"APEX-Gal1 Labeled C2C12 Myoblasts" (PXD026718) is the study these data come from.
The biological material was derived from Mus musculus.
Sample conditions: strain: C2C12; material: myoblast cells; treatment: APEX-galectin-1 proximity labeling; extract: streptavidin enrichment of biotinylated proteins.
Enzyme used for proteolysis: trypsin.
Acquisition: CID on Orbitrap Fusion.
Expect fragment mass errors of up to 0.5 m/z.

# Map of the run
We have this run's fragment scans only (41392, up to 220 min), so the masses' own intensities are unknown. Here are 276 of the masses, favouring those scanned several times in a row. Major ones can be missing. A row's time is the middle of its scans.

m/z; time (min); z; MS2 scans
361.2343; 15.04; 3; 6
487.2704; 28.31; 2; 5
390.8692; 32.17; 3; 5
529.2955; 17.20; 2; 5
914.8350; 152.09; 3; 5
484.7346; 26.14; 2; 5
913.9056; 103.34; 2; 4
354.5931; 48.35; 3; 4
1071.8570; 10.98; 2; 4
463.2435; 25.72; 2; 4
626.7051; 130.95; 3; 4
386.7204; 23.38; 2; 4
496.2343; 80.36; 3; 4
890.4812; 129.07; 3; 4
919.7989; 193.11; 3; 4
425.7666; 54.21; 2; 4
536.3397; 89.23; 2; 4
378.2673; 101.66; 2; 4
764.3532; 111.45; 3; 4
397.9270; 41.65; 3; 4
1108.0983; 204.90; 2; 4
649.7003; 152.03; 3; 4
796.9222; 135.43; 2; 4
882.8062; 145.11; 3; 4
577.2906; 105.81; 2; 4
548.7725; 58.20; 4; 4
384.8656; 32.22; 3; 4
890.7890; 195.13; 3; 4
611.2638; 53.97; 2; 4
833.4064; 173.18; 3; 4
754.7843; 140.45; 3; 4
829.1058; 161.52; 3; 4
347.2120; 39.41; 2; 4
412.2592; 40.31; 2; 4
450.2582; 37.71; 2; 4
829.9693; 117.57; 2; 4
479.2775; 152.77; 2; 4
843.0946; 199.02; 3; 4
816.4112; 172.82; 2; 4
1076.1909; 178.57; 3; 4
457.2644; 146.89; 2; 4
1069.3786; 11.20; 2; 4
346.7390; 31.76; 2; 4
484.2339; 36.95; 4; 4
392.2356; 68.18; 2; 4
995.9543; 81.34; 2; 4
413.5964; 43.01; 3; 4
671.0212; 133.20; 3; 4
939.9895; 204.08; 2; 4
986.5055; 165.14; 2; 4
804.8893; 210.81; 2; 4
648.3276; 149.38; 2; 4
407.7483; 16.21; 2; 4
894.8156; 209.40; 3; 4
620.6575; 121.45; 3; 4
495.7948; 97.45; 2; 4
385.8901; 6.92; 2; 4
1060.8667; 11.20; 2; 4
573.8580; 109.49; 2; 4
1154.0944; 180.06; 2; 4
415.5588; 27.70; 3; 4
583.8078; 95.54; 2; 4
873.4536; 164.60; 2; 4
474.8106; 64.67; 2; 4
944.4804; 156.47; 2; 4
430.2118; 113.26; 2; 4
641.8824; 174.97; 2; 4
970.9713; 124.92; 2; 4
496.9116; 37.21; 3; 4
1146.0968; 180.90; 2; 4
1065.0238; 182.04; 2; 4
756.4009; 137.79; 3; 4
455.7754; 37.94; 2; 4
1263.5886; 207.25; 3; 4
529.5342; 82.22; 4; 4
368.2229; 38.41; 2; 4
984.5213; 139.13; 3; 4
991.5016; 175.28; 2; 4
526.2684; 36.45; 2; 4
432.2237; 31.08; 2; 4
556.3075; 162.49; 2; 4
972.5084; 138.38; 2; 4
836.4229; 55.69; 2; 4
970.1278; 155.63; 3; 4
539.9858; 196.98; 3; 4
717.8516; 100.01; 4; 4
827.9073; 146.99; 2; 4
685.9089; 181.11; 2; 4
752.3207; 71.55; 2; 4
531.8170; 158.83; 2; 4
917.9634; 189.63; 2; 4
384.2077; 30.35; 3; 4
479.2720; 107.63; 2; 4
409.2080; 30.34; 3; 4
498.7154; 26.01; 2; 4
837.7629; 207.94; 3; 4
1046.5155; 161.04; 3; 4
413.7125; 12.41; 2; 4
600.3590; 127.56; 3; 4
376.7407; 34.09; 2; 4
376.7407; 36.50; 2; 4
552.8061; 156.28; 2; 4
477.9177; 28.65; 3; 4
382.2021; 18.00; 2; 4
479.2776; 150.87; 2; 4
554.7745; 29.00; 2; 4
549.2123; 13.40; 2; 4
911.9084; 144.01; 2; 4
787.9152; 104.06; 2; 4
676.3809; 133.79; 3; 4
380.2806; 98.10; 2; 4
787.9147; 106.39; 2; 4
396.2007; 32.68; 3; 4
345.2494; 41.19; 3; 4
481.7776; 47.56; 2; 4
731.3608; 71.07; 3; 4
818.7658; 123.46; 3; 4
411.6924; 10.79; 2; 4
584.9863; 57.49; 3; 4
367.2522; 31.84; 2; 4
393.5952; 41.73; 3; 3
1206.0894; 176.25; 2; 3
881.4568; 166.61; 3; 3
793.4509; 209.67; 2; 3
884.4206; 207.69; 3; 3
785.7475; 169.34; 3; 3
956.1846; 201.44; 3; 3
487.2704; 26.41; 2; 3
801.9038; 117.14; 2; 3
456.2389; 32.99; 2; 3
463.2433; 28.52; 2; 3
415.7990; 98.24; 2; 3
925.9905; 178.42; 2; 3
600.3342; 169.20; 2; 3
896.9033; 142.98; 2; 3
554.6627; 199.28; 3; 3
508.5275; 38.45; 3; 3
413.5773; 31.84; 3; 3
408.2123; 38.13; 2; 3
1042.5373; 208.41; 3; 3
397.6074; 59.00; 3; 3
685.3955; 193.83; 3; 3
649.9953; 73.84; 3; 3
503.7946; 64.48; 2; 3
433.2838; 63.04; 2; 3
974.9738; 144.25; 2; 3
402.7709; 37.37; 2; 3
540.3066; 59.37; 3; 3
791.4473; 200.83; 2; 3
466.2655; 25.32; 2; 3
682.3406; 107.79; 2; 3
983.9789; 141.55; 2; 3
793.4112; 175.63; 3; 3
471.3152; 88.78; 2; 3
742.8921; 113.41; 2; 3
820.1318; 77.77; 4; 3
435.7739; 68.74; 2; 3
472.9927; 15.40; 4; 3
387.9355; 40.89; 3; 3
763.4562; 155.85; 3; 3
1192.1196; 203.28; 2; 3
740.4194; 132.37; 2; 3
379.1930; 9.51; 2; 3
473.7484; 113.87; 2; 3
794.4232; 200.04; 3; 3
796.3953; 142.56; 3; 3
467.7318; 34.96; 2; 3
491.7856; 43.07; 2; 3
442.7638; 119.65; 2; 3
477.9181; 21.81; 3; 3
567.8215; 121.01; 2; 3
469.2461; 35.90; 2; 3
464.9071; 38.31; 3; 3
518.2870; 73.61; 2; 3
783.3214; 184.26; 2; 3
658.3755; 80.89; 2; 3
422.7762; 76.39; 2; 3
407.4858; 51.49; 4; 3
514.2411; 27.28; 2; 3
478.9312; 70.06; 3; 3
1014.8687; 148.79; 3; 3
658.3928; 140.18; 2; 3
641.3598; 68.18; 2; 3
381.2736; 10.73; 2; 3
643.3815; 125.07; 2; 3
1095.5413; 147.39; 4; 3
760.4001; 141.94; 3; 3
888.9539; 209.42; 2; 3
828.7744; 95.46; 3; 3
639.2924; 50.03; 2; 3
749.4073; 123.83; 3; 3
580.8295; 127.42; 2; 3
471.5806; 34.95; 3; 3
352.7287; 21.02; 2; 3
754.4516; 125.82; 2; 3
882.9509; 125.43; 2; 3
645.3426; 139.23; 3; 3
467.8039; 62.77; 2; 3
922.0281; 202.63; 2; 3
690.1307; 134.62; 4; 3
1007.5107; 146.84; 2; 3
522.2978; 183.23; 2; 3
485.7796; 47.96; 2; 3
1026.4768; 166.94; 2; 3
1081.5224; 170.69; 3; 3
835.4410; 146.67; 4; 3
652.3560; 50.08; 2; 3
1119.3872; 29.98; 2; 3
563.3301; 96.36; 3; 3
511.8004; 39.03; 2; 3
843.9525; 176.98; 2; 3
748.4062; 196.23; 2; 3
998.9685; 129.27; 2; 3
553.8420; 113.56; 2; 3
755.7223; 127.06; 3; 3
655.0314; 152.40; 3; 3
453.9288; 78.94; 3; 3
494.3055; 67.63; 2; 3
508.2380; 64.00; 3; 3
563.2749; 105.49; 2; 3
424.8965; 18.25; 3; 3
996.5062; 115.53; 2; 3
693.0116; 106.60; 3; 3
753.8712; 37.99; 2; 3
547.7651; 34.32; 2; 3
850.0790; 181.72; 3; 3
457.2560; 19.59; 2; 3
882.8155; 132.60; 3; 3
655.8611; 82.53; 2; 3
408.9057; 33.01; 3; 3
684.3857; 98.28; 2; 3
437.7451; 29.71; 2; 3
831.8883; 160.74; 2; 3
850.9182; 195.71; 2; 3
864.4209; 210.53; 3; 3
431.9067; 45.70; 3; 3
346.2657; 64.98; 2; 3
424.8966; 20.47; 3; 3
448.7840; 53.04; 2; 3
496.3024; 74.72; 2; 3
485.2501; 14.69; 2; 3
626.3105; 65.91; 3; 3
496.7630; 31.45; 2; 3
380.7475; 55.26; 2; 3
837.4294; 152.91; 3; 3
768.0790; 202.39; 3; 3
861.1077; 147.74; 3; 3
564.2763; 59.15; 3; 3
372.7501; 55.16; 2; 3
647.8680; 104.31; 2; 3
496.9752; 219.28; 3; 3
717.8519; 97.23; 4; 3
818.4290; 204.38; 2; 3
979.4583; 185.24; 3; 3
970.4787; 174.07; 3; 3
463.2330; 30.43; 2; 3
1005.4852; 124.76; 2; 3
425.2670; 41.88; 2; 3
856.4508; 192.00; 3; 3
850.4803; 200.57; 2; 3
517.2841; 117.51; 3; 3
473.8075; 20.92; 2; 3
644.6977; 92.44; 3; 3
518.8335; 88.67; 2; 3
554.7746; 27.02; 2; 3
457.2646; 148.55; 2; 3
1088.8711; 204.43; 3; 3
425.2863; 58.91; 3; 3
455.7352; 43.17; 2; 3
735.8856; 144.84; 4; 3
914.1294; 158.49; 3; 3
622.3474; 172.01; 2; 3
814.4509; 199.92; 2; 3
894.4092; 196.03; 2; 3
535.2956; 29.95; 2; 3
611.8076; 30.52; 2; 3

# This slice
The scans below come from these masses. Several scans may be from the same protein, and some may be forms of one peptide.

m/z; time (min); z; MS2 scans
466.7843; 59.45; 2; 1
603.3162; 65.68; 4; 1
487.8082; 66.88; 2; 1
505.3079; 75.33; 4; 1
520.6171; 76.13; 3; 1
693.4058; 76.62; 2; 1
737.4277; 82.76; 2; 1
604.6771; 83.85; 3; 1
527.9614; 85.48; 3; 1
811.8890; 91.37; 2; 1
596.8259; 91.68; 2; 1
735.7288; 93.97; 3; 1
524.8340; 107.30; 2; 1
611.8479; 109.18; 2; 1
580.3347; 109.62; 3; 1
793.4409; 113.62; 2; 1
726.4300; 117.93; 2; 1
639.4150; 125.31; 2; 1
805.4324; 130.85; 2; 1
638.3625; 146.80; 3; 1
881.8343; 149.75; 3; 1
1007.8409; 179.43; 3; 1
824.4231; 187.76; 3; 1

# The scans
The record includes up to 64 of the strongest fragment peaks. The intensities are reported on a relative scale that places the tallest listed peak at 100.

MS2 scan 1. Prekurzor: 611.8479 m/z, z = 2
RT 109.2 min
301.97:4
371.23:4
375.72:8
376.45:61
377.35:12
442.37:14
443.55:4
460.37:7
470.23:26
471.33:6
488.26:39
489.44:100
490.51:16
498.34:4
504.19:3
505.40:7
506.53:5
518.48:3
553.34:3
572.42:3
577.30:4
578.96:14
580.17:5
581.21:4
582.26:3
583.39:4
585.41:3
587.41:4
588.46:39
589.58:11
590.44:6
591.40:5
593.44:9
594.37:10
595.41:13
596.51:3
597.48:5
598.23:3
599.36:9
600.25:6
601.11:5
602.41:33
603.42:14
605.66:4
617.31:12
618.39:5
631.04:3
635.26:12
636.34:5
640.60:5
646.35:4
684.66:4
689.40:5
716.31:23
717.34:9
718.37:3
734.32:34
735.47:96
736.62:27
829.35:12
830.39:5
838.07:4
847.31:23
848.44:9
First choice: ESDGVFVLK(tmt) [very high, 99%]
From: Immunoglobulin superfamily member 3 (Igsf3, Q6ZQA6)
Marked peaks: 376.45 (y1); 377.35 (y1 13C); 470.23 (b5-18); 488.26 (b5); 489.44 (y2); 490.51 (y2 13C); 588.46 (y3); 589.58 (y3 13C); 602.41 (precursor-18^2); 617.31 (b6-18); 618.39 (b6-18 13C); 635.26 (b6); 636.34 (b6 13C); 716.31 (b7-18); 717.34 (b7-18 13C); 734.32 (b7); 735.47 (y4); 736.62 (y4 13C); 829.35 (b8-18); 830.39 (b8-18 13C); 847.31 (b8); 848.44 (b8 13C)

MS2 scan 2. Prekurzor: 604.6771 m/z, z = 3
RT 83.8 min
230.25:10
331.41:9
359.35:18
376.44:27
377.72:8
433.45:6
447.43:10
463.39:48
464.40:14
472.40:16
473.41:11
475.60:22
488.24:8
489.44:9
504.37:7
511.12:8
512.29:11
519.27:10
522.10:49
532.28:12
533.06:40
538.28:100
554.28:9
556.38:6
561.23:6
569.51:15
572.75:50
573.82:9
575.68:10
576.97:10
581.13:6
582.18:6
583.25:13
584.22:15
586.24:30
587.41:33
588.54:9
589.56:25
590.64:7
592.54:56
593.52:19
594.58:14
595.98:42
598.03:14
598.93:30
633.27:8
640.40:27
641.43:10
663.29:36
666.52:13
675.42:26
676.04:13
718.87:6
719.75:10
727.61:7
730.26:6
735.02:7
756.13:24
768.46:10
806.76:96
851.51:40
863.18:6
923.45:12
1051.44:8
First choice: TVTGEFIDK(tmt)ESK(tmt) [very high, 99%]
From: Immunoglobulin superfamily member 3 (Igsf3, Q6ZQA6)
Marked peaks: 359.35 (b4); 376.44 (y1); 463.39 (y2); 464.40 (y2 13C); 475.60 (y4^2); 488.24 (b5); 533.06 (y5^2); 538.28 (y10^3); 589.56 (y6^2); 592.54 (y3); 593.52 (y3 13C); 598.93 (precursor-18^3); 663.29 (y7^2); 666.52 (b10-18^2); 675.42 (b10^2); 727.61 (y8^2); 756.13 (y9^2); 806.76 (y10^2)

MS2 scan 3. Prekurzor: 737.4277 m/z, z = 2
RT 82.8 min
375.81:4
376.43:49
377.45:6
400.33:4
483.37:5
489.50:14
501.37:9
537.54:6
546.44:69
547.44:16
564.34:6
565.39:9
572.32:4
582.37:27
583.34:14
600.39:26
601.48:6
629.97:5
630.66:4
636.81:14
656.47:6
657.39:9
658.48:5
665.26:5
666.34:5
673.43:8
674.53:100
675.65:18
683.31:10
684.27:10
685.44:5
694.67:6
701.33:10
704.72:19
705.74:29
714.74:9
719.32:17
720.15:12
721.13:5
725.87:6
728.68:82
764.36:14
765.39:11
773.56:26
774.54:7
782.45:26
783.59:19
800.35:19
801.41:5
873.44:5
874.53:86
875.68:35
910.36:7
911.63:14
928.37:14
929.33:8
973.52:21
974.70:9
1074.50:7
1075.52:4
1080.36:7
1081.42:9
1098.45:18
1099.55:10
First choice: SPTNTVTVQGLK(tmt) [very high, 99%]
From: Ephrin type-B receptor 2 (Ephb2, P54763)
Marked peaks: 376.43 (y1); 377.45 (y1 13C); 400.33 (b4); 483.37 (b5-18); 489.50 (y2); 501.37 (b5); 546.44 (y3); 547.44 (y3 13C); 572.32 (a6); 582.37 (b6-18); 600.39 (b6); 601.48 (b6 13C); 656.47 (y4-18); 657.39 (y4-17); 673.43 (a7); 674.53 (y4); 675.65 (y4 13C); 683.31 (b7-18); 701.33 (b7); 728.68 (precursor-18^2); 773.56 (y5); 774.54 (y5 13C); 782.45 (b8-18); 800.35 (b8); 801.41 (b8 13C); 874.53 (y6); 875.68 (y6 13C); 910.36 (b9-18); 911.63 (b9-17); 928.37 (b9); 929.33 (b9 13C); 973.52 (y7); 974.70 (y7 13C); 1098.45 (b11); 1099.55 (b11 13C)

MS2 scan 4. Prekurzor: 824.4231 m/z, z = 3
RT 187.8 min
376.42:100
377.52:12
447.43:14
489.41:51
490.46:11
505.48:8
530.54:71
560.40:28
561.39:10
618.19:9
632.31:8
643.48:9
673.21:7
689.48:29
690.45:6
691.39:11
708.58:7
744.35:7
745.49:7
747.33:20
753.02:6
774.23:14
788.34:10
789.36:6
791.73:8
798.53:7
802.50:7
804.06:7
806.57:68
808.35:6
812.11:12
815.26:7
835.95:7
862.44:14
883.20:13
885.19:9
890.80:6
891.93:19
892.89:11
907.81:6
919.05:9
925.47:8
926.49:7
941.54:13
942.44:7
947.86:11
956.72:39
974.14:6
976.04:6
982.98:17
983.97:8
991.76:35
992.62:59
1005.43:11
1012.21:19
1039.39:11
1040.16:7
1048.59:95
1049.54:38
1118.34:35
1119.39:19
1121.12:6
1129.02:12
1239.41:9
First choice: TIPDYTSFNTVDEWLEAIK(tmt) [very high, 99%]
From: Ephrin type-B receptor 2 (Ephb2, P54763)
Marked peaks: 376.42 (y1); 377.52 (y1 13C); 489.41 (y2); 490.46 (y2 13C); 560.40 (y3); 561.39 (y3 13C); 689.48 (y4); 690.45 (y4 13C); 691.39 (b6); 774.23 (y11^2); 802.50 (y5); 891.93 (b15^2); 925.47 (b8); 941.54 (y14^2); 956.72 (b16^2); 982.98 (b17-18^2); 991.76 (b17^2); 1039.39 (b9); 1048.59 (b18^2); 1129.02 (y17^2)

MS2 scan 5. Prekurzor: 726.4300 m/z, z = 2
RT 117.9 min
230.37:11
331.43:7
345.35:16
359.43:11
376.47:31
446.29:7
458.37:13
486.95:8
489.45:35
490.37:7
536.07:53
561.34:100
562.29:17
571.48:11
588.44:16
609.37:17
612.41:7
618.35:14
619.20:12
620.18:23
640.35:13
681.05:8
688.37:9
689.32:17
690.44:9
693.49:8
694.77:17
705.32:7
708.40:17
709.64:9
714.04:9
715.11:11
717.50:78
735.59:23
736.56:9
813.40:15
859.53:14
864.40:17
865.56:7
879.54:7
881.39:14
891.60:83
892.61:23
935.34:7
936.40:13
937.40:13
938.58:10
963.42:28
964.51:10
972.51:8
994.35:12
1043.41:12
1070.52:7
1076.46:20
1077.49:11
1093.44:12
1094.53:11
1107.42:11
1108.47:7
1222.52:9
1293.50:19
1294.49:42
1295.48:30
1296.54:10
Against scan 1, the neutral mass is about 229.16 Da heavier. Shared peaks include scan 1's y1, y2, y3 and y4. Moved by the same mass: scan 1's b6 to 864.40, b7 to 963.42.
First choice: (tmt)-ESDGVFVLK(tmt) [very high, 99%]
From: Immunoglobulin superfamily member 3 (Igsf3, Q6ZQA6)
Marked peaks: 331.43 (a1); 376.47 (y1); 446.29 (b2); 489.45 (y2); 490.37 (y2 13C); 561.34 (b3); 562.29 (b3 13C); 571.48 (y3-17); 588.44 (y3); 618.35 (b4); 717.50 (precursor-18^2); 735.59 (y4); 736.56 (y4 13C); 864.40 (b6); 865.56 (b6 13C); 891.60 (y6); 892.61 (y6 13C); 963.42 (b7); 964.51 (b7 13C)

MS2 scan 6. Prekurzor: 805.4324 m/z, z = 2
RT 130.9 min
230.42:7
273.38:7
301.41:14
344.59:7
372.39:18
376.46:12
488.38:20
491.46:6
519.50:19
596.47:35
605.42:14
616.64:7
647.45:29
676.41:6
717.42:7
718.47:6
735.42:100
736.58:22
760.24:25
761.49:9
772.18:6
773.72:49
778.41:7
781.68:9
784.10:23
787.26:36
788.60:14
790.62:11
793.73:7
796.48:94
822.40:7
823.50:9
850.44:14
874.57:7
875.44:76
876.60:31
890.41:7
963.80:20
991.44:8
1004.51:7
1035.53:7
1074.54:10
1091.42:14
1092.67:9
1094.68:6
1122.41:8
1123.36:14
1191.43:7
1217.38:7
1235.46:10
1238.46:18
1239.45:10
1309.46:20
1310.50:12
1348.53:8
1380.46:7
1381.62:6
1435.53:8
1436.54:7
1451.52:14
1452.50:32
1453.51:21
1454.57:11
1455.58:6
First choice: (tmt)-AAFQLDC(cam)SILSR [very high, 99%]
From: Immunoglobulin superfamily member 3 (Igsf3, Q6ZQA6)
Marked peaks: 273.38 (a1); 301.41 (b1); 372.39 (b2); 488.38 (y4); 491.46 (a3); 519.50 (b3); 647.45 (b4); 717.42 (y6-18); 735.42 (y6); 736.58 (y6 13C); 796.48 (precursor-18^2); 850.44 (y7); 875.44 (b6); 876.60 (b6 13C); 1035.53 (b7); 1074.54 (y9-17); 1091.42 (y9); 1094.68 (a8); 1122.41 (b8); 1235.46 (b9); 1238.46 (y10); 1239.45 (y10 13C); 1309.46 (y11); 1310.50 (y11 13C); 1348.53 (b10)

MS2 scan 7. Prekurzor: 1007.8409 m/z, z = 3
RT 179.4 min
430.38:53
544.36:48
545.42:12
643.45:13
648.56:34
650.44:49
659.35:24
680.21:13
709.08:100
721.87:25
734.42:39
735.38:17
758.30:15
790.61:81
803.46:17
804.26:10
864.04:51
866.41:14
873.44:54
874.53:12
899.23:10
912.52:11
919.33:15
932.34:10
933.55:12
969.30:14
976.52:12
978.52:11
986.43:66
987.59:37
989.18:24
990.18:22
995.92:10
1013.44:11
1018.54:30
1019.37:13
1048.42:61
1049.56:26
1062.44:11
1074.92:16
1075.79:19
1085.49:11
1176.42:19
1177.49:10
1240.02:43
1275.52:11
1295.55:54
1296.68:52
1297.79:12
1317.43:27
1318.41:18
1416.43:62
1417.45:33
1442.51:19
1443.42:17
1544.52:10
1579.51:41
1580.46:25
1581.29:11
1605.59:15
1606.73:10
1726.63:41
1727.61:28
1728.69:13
First choice: (tmt)-SEASEWEPTAVYFPLVLDDVNPSAR [very high, 99%]
From: Discoidin domain-containing receptor 2 (Ddr2, Q62371)
Marked peaks: 430.38 (y4); 544.36 (y5); 545.42 (y5 13C); 643.45 (y6); 648.56 (y12^2); 659.35 (b10^2); 721.87 (y13^2); 758.30 (y7); 790.61 (b12^2); 803.46 (y14^2); 864.04 (b13^2); 873.44 (y8); 874.53 (y8 13C); 912.52 (b14^2); 919.33 (b6); 969.30 (y9-17 or b15^2); 978.52 (y18-18^2); 986.43 (y9); 1018.54 (b16^2); 1048.42 (b7); 1049.56 (b7 13C); 1074.92 (b17^2); 1085.49 (y10); 1240.02 (b20^2); 1295.55 (y12); 1317.43 (b10); 1318.41 (b10 13C); 1416.43 (b11); 1417.45 (b11 13C); 1442.51 (y13); 1443.42 (y13 13C); 1579.51 (b12); 1580.46 (b12 13C); 1605.59 (y14); 1606.73 (y14 13C); 1726.63 (b13); 1727.61 (b13 13C)

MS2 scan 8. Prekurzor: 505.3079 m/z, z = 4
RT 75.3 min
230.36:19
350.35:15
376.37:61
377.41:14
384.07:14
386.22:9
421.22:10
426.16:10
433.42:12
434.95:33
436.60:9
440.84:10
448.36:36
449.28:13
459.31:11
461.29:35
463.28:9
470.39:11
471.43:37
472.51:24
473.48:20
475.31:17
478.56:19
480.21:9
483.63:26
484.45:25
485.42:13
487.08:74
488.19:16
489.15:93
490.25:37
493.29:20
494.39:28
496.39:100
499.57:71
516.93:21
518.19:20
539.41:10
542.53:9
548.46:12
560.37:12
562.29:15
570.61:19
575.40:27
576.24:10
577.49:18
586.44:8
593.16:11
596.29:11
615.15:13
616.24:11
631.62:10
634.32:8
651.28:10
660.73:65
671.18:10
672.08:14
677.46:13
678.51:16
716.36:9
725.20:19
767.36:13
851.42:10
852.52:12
First choice: LK(tmt)VEGLDK(tmt)DGEK(tmt) [very high, 99%]
From: Alpha-2-macroglobulin receptor-associated protein (Lrpap1, P55302)
Marked peaks: 350.35 (b4^2); 376.37 (y1); 377.41 (y1 13C); 448.36 (b8^3); 471.43 (b2); 562.29 (y3); 570.61 (b3); 575.40 (y6^2); 660.73 (y8^2); 677.46 (y4); 725.20 (y9^2)

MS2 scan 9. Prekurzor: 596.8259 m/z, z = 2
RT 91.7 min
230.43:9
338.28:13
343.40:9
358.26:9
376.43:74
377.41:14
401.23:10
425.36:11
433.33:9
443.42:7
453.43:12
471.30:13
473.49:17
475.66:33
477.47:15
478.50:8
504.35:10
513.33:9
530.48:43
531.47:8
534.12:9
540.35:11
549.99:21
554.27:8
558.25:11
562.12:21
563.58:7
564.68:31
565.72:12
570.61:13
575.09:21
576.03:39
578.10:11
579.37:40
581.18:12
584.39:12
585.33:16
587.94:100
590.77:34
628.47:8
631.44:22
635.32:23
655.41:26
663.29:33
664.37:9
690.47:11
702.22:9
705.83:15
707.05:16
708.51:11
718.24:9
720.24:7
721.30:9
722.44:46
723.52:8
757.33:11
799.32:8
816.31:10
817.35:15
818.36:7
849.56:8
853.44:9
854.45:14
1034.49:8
First choice: EIDISC(cam)VK(tmt) [very high, 98%]
From: Ephrin type-B receptor 2 (Ephb2, P54763)
Marked peaks: 358.26 (b3); 376.43 (y1); 377.41 (y1 13C); 443.42 (a4); 471.30 (b4); 475.66 (y6^2 or y2); 540.35 (b5-18); 558.25 (b5); 587.94 (precursor-18^2); 635.32 (y3); 718.24 (b6); 722.44 (y4); 723.52 (y4 13C); 799.32 (b7-18); 817.35 (b7); 818.36 (b7 13C)

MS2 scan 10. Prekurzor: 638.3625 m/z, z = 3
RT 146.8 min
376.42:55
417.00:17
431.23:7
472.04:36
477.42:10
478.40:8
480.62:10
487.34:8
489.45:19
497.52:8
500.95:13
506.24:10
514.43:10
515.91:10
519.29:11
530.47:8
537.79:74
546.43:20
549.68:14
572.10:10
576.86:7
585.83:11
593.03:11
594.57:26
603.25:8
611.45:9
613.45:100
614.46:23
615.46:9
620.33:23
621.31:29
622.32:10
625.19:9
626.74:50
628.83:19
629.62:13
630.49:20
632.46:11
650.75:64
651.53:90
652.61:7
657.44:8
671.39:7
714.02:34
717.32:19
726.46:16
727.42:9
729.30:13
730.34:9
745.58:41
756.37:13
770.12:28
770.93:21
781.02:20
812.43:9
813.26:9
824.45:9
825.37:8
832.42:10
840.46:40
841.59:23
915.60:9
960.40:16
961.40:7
First choice: (tmt)-AM(ox)APLSSGINLPLLDR [very high, 99%]
From: Ephrin type-B receptor 2 (Ephb2, P54763)
Marked peaks: 431.23 (b2-17); 472.04 (b8-18^2); 477.42 (y8^2); 519.29 (b3); 537.79 (b9^2); 593.03 (y11^2); 594.57 (b10^2); 613.45 (y5); 614.46 (y5 13C); 650.75 (b11^2); 726.46 (y6); 727.42 (y6 13C); 729.30 (b5); 812.43 (b14^2); 840.46 (y7); 841.59 (y7 13C); 960.40 (b8); 961.40 (b8 13C)

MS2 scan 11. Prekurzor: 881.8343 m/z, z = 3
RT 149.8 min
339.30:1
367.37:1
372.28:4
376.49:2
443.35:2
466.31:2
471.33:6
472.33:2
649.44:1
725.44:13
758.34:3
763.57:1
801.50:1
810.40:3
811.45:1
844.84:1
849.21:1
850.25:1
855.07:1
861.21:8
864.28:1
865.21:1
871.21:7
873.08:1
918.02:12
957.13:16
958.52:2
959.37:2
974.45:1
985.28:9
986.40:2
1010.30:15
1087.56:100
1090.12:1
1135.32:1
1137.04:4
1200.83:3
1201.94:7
First choice: IEEVPELPLVVEDK(tmt)VEGYK(tmt) [high, 90%]
From: Large ribosomal subunit protein uL4 (Rpl4, Q9D8E6)
Marked peaks: 372.28 (b3); 443.35 (a4); 471.33 (b4); 472.33 (b4 13C); 725.44 (y4); 758.34 (y16^3); 810.40 (b7); 811.45 (b7 13C); 918.02 (y12^2); 1087.56 (y15^2); 1137.04 (y16^2); 1200.83 (b11-18)

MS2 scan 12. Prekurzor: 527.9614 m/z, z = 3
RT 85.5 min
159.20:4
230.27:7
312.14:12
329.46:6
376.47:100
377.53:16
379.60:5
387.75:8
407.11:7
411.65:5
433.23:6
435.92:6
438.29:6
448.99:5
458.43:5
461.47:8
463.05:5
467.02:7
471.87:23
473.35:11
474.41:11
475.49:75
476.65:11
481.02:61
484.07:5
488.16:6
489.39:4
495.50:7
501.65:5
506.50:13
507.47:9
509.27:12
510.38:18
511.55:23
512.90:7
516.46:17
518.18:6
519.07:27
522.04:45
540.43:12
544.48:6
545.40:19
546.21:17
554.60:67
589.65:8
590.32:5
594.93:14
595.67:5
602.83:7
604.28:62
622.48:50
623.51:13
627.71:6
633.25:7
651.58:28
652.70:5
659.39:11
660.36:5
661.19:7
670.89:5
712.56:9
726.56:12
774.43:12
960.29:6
First choice: WK(tmt)DDGEFVK(tmt) [high, 95%]
From: Retinoic acid early-inducible protein 1-delta (Raet1d, Q9JI58) (or a close relative)
Marked peaks: 376.47 (y4^2 or y1); 387.75 (b4^2); 458.43 (y2-17); 471.87 (b6-18^2); 475.49 (y2); 476.65 (y2 13C); 481.02 (b6^2); 516.46 (a2); 522.04 (precursor-18^3); 544.48 (b2); 545.40 (b7-18^2); 554.60 (b7^2); 594.93 (b8-18^2); 604.28 (b8^2); 622.48 (y3); 623.51 (y3 13C); 659.39 (b3); 660.36 (b3 13C); 774.43 (b4)

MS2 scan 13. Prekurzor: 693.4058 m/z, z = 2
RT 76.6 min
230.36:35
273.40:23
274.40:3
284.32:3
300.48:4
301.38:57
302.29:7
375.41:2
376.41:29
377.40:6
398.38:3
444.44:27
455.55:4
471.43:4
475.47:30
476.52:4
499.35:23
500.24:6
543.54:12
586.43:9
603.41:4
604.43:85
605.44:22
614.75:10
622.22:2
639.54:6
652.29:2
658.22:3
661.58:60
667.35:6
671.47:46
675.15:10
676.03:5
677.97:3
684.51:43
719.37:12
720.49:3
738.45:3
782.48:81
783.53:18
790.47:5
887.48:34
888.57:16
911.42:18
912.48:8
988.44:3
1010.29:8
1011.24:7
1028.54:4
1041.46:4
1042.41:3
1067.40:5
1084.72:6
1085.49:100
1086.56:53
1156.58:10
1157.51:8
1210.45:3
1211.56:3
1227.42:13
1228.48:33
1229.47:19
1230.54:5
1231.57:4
First choice: (tmt)-APTPADEVK(tmt) [very high, 99%]
From: Retinoic acid early-inducible protein 1-delta (Raet1d, Q9JI58)
Marked peaks: 273.40 (a1); 301.38 (b1); 376.41 (y1); 377.40 (y1 13C); 398.38 (b2); 444.44 (y6^2); 471.43 (a3); 475.47 (y2); 476.52 (y2 13C); 499.35 (b3); 500.24 (b3 13C); 543.54 (y8^2); 586.43 (y3-18); 604.43 (y3); 605.44 (y3 13C); 667.35 (b5); 684.51 (precursor-18^2); 719.37 (y4); 720.49 (y4 13C); 782.48 (b6); 783.53 (b6 13C); 790.47 (y5); 887.48 (y6); 888.57 (y6 13C); 911.42 (b7); 912.48 (b7 13C); 1085.49 (y8); 1086.56 (y8 13C)

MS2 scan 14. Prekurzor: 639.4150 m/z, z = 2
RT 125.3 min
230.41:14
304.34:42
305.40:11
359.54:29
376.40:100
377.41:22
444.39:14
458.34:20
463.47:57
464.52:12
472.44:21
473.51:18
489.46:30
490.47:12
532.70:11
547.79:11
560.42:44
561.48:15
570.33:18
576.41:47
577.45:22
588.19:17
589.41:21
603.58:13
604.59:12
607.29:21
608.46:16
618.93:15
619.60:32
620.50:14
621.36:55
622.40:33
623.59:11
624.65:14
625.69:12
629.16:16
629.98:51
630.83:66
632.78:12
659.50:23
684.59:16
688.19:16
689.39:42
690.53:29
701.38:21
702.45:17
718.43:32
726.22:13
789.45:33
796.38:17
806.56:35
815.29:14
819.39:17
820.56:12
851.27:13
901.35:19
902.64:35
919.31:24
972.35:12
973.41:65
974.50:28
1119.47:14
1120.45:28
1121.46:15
First choice: (tmt)-EIFVAIK(tmt) [very high, 98%]
From: Ephrin type-B receptor 2 (Ephb2, P54763)
Marked peaks: 376.40 (y1); 377.41 (y1 13C); 444.39 (a2); 472.44 (b2 or y2-17); 489.46 (y2); 490.47 (y2 13C); 560.42 (y3); 561.48 (y3 13C); 619.60 (b3); 620.50 (b3 13C); 630.83 (precursor-18^2); 659.50 (y4); 718.43 (b4); 789.45 (b5); 806.56 (y5); 902.64 (b6)

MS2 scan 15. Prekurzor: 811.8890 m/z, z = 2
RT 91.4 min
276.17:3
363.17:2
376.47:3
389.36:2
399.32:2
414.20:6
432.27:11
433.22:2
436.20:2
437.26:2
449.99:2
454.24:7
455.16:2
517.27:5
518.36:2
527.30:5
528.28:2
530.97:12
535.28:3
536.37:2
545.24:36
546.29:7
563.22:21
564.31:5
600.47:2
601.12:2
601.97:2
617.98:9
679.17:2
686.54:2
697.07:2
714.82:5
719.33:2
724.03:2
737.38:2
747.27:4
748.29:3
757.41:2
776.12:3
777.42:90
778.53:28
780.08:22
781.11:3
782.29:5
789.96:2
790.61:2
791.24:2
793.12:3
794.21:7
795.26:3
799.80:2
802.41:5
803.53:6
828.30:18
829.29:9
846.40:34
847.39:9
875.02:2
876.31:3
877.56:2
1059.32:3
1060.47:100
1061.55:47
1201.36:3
First choice: DC(cam)SSIPSVPGSC(cam)K(tmt) [very high, 99%]
From: Ephrin type-B receptor 2 (Ephb2, P54763)
Marked peaks: 276.17 (b2); 363.17 (b3); 376.47 (y1); 432.27 (b4-18); 433.22 (b4-18 13C); 449.99 (b4); 530.97 (y8^2); 535.28 (a5); 545.24 (b5-18); 546.29 (b5-18 13C); 563.22 (b5); 564.31 (b5 13C); 719.33 (a7); 747.27 (b7); 777.42 (y5); 778.53 (y5 13C); 828.30 (b8-18); 829.29 (b8-18 13C); 846.40 (b8); 847.39 (b8 13C); 1060.47 (y8); 1061.55 (y8 13C)

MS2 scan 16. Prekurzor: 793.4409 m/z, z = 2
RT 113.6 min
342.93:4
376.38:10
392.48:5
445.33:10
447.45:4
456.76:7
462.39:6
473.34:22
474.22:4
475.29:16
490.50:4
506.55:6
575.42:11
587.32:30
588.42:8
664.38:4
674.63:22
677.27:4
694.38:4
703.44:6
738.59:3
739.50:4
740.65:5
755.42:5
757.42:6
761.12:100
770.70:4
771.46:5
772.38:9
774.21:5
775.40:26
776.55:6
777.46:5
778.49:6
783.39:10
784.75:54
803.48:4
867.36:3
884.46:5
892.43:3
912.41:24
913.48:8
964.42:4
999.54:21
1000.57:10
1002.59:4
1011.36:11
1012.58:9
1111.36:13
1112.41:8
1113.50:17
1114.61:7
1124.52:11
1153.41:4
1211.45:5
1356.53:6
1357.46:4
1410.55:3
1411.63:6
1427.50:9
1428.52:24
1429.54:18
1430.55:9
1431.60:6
First choice: (tmt)-GGENPVEVISLSR [very high, 99%]
From: Immunoglobulin superfamily member 3 (Igsf3, Q6ZQA6)
Marked peaks: 445.33 (a3); 462.39 (y4); 473.34 (b3); 474.22 (b3 13C); 575.42 (y5); 587.32 (b4); 588.42 (b4 13C); 674.63 (y6); 755.42 (a6); 783.39 (b6); 784.75 (precursor-18^2); 803.48 (y7); 912.41 (b7); 913.48 (b7 13C); 999.54 (y9); 1000.57 (y9 13C); 1011.36 (b8); 1113.50 (y10); 1114.61 (y10 13C); 1124.52 (b9); 1211.45 (b10); 1411.63 (b12)

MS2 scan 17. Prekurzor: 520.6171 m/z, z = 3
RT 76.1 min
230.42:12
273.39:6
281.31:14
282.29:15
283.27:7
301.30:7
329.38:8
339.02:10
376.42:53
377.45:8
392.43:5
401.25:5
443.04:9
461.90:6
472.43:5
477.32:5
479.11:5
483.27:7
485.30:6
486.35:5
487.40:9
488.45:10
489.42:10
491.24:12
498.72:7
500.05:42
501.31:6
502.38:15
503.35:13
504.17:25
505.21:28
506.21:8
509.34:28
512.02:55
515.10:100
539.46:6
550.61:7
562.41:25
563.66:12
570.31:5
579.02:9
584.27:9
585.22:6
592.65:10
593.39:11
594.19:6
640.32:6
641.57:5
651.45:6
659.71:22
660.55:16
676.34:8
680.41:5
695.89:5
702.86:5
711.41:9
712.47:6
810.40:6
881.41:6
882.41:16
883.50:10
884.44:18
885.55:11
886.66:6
First choice: no peptide assigned

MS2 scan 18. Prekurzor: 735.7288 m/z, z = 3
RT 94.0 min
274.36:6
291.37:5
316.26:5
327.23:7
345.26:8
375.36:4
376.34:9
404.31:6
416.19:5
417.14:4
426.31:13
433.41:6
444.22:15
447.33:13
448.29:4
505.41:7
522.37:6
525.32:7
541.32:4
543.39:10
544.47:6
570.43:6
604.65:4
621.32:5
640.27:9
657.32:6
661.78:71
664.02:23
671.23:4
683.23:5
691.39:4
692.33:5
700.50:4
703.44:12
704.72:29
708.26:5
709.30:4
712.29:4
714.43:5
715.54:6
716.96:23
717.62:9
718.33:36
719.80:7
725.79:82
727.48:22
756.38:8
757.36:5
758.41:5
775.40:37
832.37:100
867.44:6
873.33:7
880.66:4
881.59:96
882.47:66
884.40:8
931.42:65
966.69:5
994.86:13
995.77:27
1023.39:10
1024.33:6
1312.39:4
First choice: SEGAVVNVQPTDK(tmt)EFTVR [very high, 99%]
From: Immunoglobulin superfamily member 3 (Igsf3, Q6ZQA6)
Marked peaks: 345.26 (b4); 375.36 (y3); 426.31 (b5-18); 444.22 (b5); 522.37 (y4); 525.32 (b6-18); 543.39 (b6); 640.27 (b7-17); 657.32 (b7); 661.78 (y9^2); 664.02 (y16^3); 725.79 (y10^2); 756.38 (b8); 775.40 (y11^2); 832.37 (y12^2); 867.44 (b9-17); 881.59 (y13^2); 884.40 (b9); 931.42 (y14^2); 994.86 (y16^2)

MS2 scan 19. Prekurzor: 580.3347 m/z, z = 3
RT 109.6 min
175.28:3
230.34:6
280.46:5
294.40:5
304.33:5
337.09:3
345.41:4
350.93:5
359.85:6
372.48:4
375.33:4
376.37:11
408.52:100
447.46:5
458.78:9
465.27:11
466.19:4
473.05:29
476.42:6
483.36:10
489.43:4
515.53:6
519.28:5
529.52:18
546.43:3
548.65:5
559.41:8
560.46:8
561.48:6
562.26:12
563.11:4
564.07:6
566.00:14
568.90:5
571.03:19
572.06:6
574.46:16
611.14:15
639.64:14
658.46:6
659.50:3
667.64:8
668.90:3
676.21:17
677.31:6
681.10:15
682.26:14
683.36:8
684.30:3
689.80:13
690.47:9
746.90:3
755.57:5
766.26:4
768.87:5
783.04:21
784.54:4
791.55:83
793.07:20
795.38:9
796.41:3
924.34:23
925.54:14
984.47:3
First choice: (tmt)-K(tmt)LDELYGTWR [very high, 99%]
From: Large ribosomal subunit protein uL4 (Rpl4, Q9D8E6)
Marked peaks: 408.52 (b3^2); 473.05 (b4^2); 519.28 (y4); 529.52 (b5^2); 559.41 (a1); 574.46 (precursor-18^3); 611.14 (b6^2); 639.64 (b7^2); 681.10 (b8-18^2); 689.80 (b8^2); 783.04 (b9^2); 795.38 (y6); 796.41 (y6 13C); 924.34 (y7)

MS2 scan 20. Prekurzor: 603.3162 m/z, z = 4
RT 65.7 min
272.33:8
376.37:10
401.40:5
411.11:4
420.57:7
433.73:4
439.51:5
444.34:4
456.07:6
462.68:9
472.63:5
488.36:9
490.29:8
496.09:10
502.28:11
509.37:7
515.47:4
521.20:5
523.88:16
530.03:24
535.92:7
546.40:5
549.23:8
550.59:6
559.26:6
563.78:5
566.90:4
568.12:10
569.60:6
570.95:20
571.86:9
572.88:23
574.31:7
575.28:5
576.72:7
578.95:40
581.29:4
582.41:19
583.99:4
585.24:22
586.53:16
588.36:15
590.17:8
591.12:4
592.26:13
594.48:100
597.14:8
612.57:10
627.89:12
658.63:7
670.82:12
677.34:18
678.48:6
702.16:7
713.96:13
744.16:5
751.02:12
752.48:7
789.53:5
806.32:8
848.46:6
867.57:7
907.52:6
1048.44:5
First choice: (tmt)-K(tmt)VSHQGYGSTTEFEEPR [very high, 99%]
From: Alpha-2-macroglobulin receptor-associated protein (Lrpap1, P55302)
Marked peaks: 272.33 (y2); 401.40 (y3); 502.28 (b10^3); 576.72 (y10^2); 578.95 (b12^3); 627.89 (b13^3); 670.82 (b14^3); 677.34 (y5); 678.48 (y5 13C); 713.96 (b15^3); 751.02 (y13^2); 752.48 (b10^2); 806.32 (y6); 867.57 (b12^2); 907.52 (y7)

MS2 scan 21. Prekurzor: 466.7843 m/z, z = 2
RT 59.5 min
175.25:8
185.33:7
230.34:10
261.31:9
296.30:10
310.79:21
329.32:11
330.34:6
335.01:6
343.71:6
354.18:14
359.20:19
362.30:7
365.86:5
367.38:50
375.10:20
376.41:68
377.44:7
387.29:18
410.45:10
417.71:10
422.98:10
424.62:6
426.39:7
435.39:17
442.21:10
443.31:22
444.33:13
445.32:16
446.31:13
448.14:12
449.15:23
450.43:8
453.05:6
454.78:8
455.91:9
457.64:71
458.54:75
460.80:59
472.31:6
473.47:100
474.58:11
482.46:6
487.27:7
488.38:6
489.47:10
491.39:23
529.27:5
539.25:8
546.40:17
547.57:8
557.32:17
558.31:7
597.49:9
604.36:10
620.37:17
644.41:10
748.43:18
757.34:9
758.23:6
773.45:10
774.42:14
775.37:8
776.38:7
First choice: IASDGLK(tmt) [high, 90%]
From: Small ribosomal subunit protein eS1 (Rps3a, P97351)
Marked peaks: 185.33 (b2); 376.41 (y1); 377.44 (y1 13C); 387.29 (b4); 410.45 (y6^2); 426.39 (b5-18); 457.64 (precursor-18^2); 472.31 (y2-17); 489.47 (y2); 539.25 (b6-18); 546.40 (y3); 547.57 (y3 13C); 557.32 (b6); 558.31 (b6 13C); 644.41 (y4-17); 748.43 (y5)

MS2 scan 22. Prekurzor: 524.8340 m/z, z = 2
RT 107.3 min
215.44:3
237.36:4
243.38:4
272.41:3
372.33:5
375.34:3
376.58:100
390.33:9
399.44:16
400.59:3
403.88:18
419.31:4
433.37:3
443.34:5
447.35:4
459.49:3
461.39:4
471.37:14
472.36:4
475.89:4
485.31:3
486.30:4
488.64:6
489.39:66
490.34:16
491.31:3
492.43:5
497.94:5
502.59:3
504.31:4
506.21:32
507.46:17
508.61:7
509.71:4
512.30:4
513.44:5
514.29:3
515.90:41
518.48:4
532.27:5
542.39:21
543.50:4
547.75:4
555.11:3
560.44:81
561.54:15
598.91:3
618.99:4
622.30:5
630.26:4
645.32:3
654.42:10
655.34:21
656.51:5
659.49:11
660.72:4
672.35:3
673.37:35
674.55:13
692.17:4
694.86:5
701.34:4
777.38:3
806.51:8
Against scan 14, this peptide measures about 229.16 Da lighter. The peaks in common include that scan's y1, y4 and y5. Shifted by that mass: scan 14's b3 to 390.33, b6 to 673.37.
First choice: EIFVAIK(tmt) [high, 90%]
From: Ephrin type-B receptor 2 (Ephb2, P54763)
Marked peaks: 372.33 (b3-18); 376.58 (y1); 390.33 (b3); 403.88 (y5^2); 471.37 (y2-18 or b4-18); 489.39 (y2 or b4); 515.90 (precursor-18^2); 542.39 (y3-18 or b5-18); 560.44 (y3 or b5); 655.34 (b6-18); 656.51 (b6-18 13C); 659.49 (y4); 673.37 (b6); 674.55 (b6 13C); 806.51 (y5)

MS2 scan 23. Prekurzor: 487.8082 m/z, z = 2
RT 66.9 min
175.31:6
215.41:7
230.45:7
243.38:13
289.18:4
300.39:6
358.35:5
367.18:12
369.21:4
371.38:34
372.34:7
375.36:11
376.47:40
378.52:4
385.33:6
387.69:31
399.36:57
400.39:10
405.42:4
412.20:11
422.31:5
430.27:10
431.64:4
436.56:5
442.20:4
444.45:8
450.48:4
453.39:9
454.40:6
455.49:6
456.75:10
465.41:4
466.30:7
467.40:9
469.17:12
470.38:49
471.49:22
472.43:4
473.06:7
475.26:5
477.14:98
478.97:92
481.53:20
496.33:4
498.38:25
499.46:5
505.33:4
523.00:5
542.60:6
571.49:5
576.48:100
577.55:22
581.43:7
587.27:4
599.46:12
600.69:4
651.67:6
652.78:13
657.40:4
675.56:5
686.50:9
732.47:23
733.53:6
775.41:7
First choice: LEGVVTK(tmt) [very high, 99%]
From: Ephrin type-B receptor 2 (Ephb2, P54763) (or a close relative)
Marked peaks: 243.38 (b2); 300.39 (b3); 367.18 (y5^2); 376.47 (y1); 399.36 (b4); 400.39 (b4 13C); 477.14 (y2); 478.97 (precursor-18^2); 498.38 (b5); 499.46 (b5 13C); 576.48 (y3); 577.55 (y3 13C); 581.43 (b6-18); 599.46 (b6); 675.56 (y4); 732.47 (y5); 733.53 (y5 13C)

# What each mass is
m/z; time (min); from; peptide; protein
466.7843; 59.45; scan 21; IASDGLK(tmt); Rps3a
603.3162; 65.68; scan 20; (tmt)-K(tmt)VSHQGYGSTTEFEEPR; Lrpap1
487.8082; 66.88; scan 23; LEGVVTK(tmt); Ephb2 (or a close relative)
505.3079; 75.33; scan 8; LK(tmt)VEGLDK(tmt)DGEK(tmt); Lrpap1
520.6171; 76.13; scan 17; unknown; -
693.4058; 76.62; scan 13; (tmt)-APTPADEVK(tmt); Raet1d
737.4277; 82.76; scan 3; SPTNTVTVQGLK(tmt); Ephb2
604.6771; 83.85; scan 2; TVTGEFIDK(tmt)ESK(tmt); Igsf3
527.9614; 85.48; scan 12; WK(tmt)DDGEFVK(tmt); Raet1d (or a close relative)
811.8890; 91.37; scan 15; DC(cam)SSIPSVPGSC(cam)K(tmt); Ephb2
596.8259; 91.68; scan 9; EIDISC(cam)VK(tmt); Ephb2
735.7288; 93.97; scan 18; SEGAVVNVQPTDK(tmt)EFTVR; Igsf3
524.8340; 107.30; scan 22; EIFVAIK(tmt); Ephb2
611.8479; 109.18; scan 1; ESDGVFVLK(tmt); Igsf3
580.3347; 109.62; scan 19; (tmt)-K(tmt)LDELYGTWR; Rpl4
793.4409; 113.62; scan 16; (tmt)-GGENPVEVISLSR; Igsf3
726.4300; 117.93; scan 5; (tmt)-ESDGVFVLK(tmt); Igsf3
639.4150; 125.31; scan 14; (tmt)-EIFVAIK(tmt); Ephb2
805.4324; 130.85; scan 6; (tmt)-AAFQLDC(cam)SILSR; Igsf3
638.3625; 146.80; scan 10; (tmt)-AM(ox)APLSSGINLPLLDR; Ephb2
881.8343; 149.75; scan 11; IEEVPELPLVVEDK(tmt)VEGYK(tmt); Rpl4
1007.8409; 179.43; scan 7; (tmt)-SEASEWEPTAVYFPLVLDDVNPSAR; Ddr2
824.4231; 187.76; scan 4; TIPDYTSFNTVDEWLEAIK(tmt); Ephb2

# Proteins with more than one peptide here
- Scans 1, 2, 5, 6, 16 and 18: 5 peptides of Immunoglobulin superfamily member 3 (Igsf3, Q6ZQA6). These scans cover residues 188-200, 267-284, 354-362, 384-395 and 968-979 of its 1194 residues.
- Scans 3, 4, 9, 10, 14, 15, 22 and 23: 7 peptides of Ephrin type-B receptor 2 (Ephb2, P54763). These scans cover residues 96-108, 488-499, 615-622, 647-653, 685-691 and 892-926 of its 986 residues. 1 of the peptides could also come from a close relative.
- Scans 8 and 20: 2 peptides of Alpha-2-macroglobulin receptor-associated protein (Lrpap1, P55302). These scans cover residues 99-110 and 243-259 of its 360 residues.
- Scans 11 and 19: 2 peptides of Large ribosomal subunit protein uL4 (Rpl4, Q9D8E6). These scans cover residues 144-162 and 259-268 of its 419 residues.
- Scans 12 and 13: 2 peptides of Retinoic acid early-inducible protein 1-delta (Raet1d, Q9JI58). These scans cover residues 43-51 and 169-177 of its 249 residues. 1 of the peptides could also come from a close relative.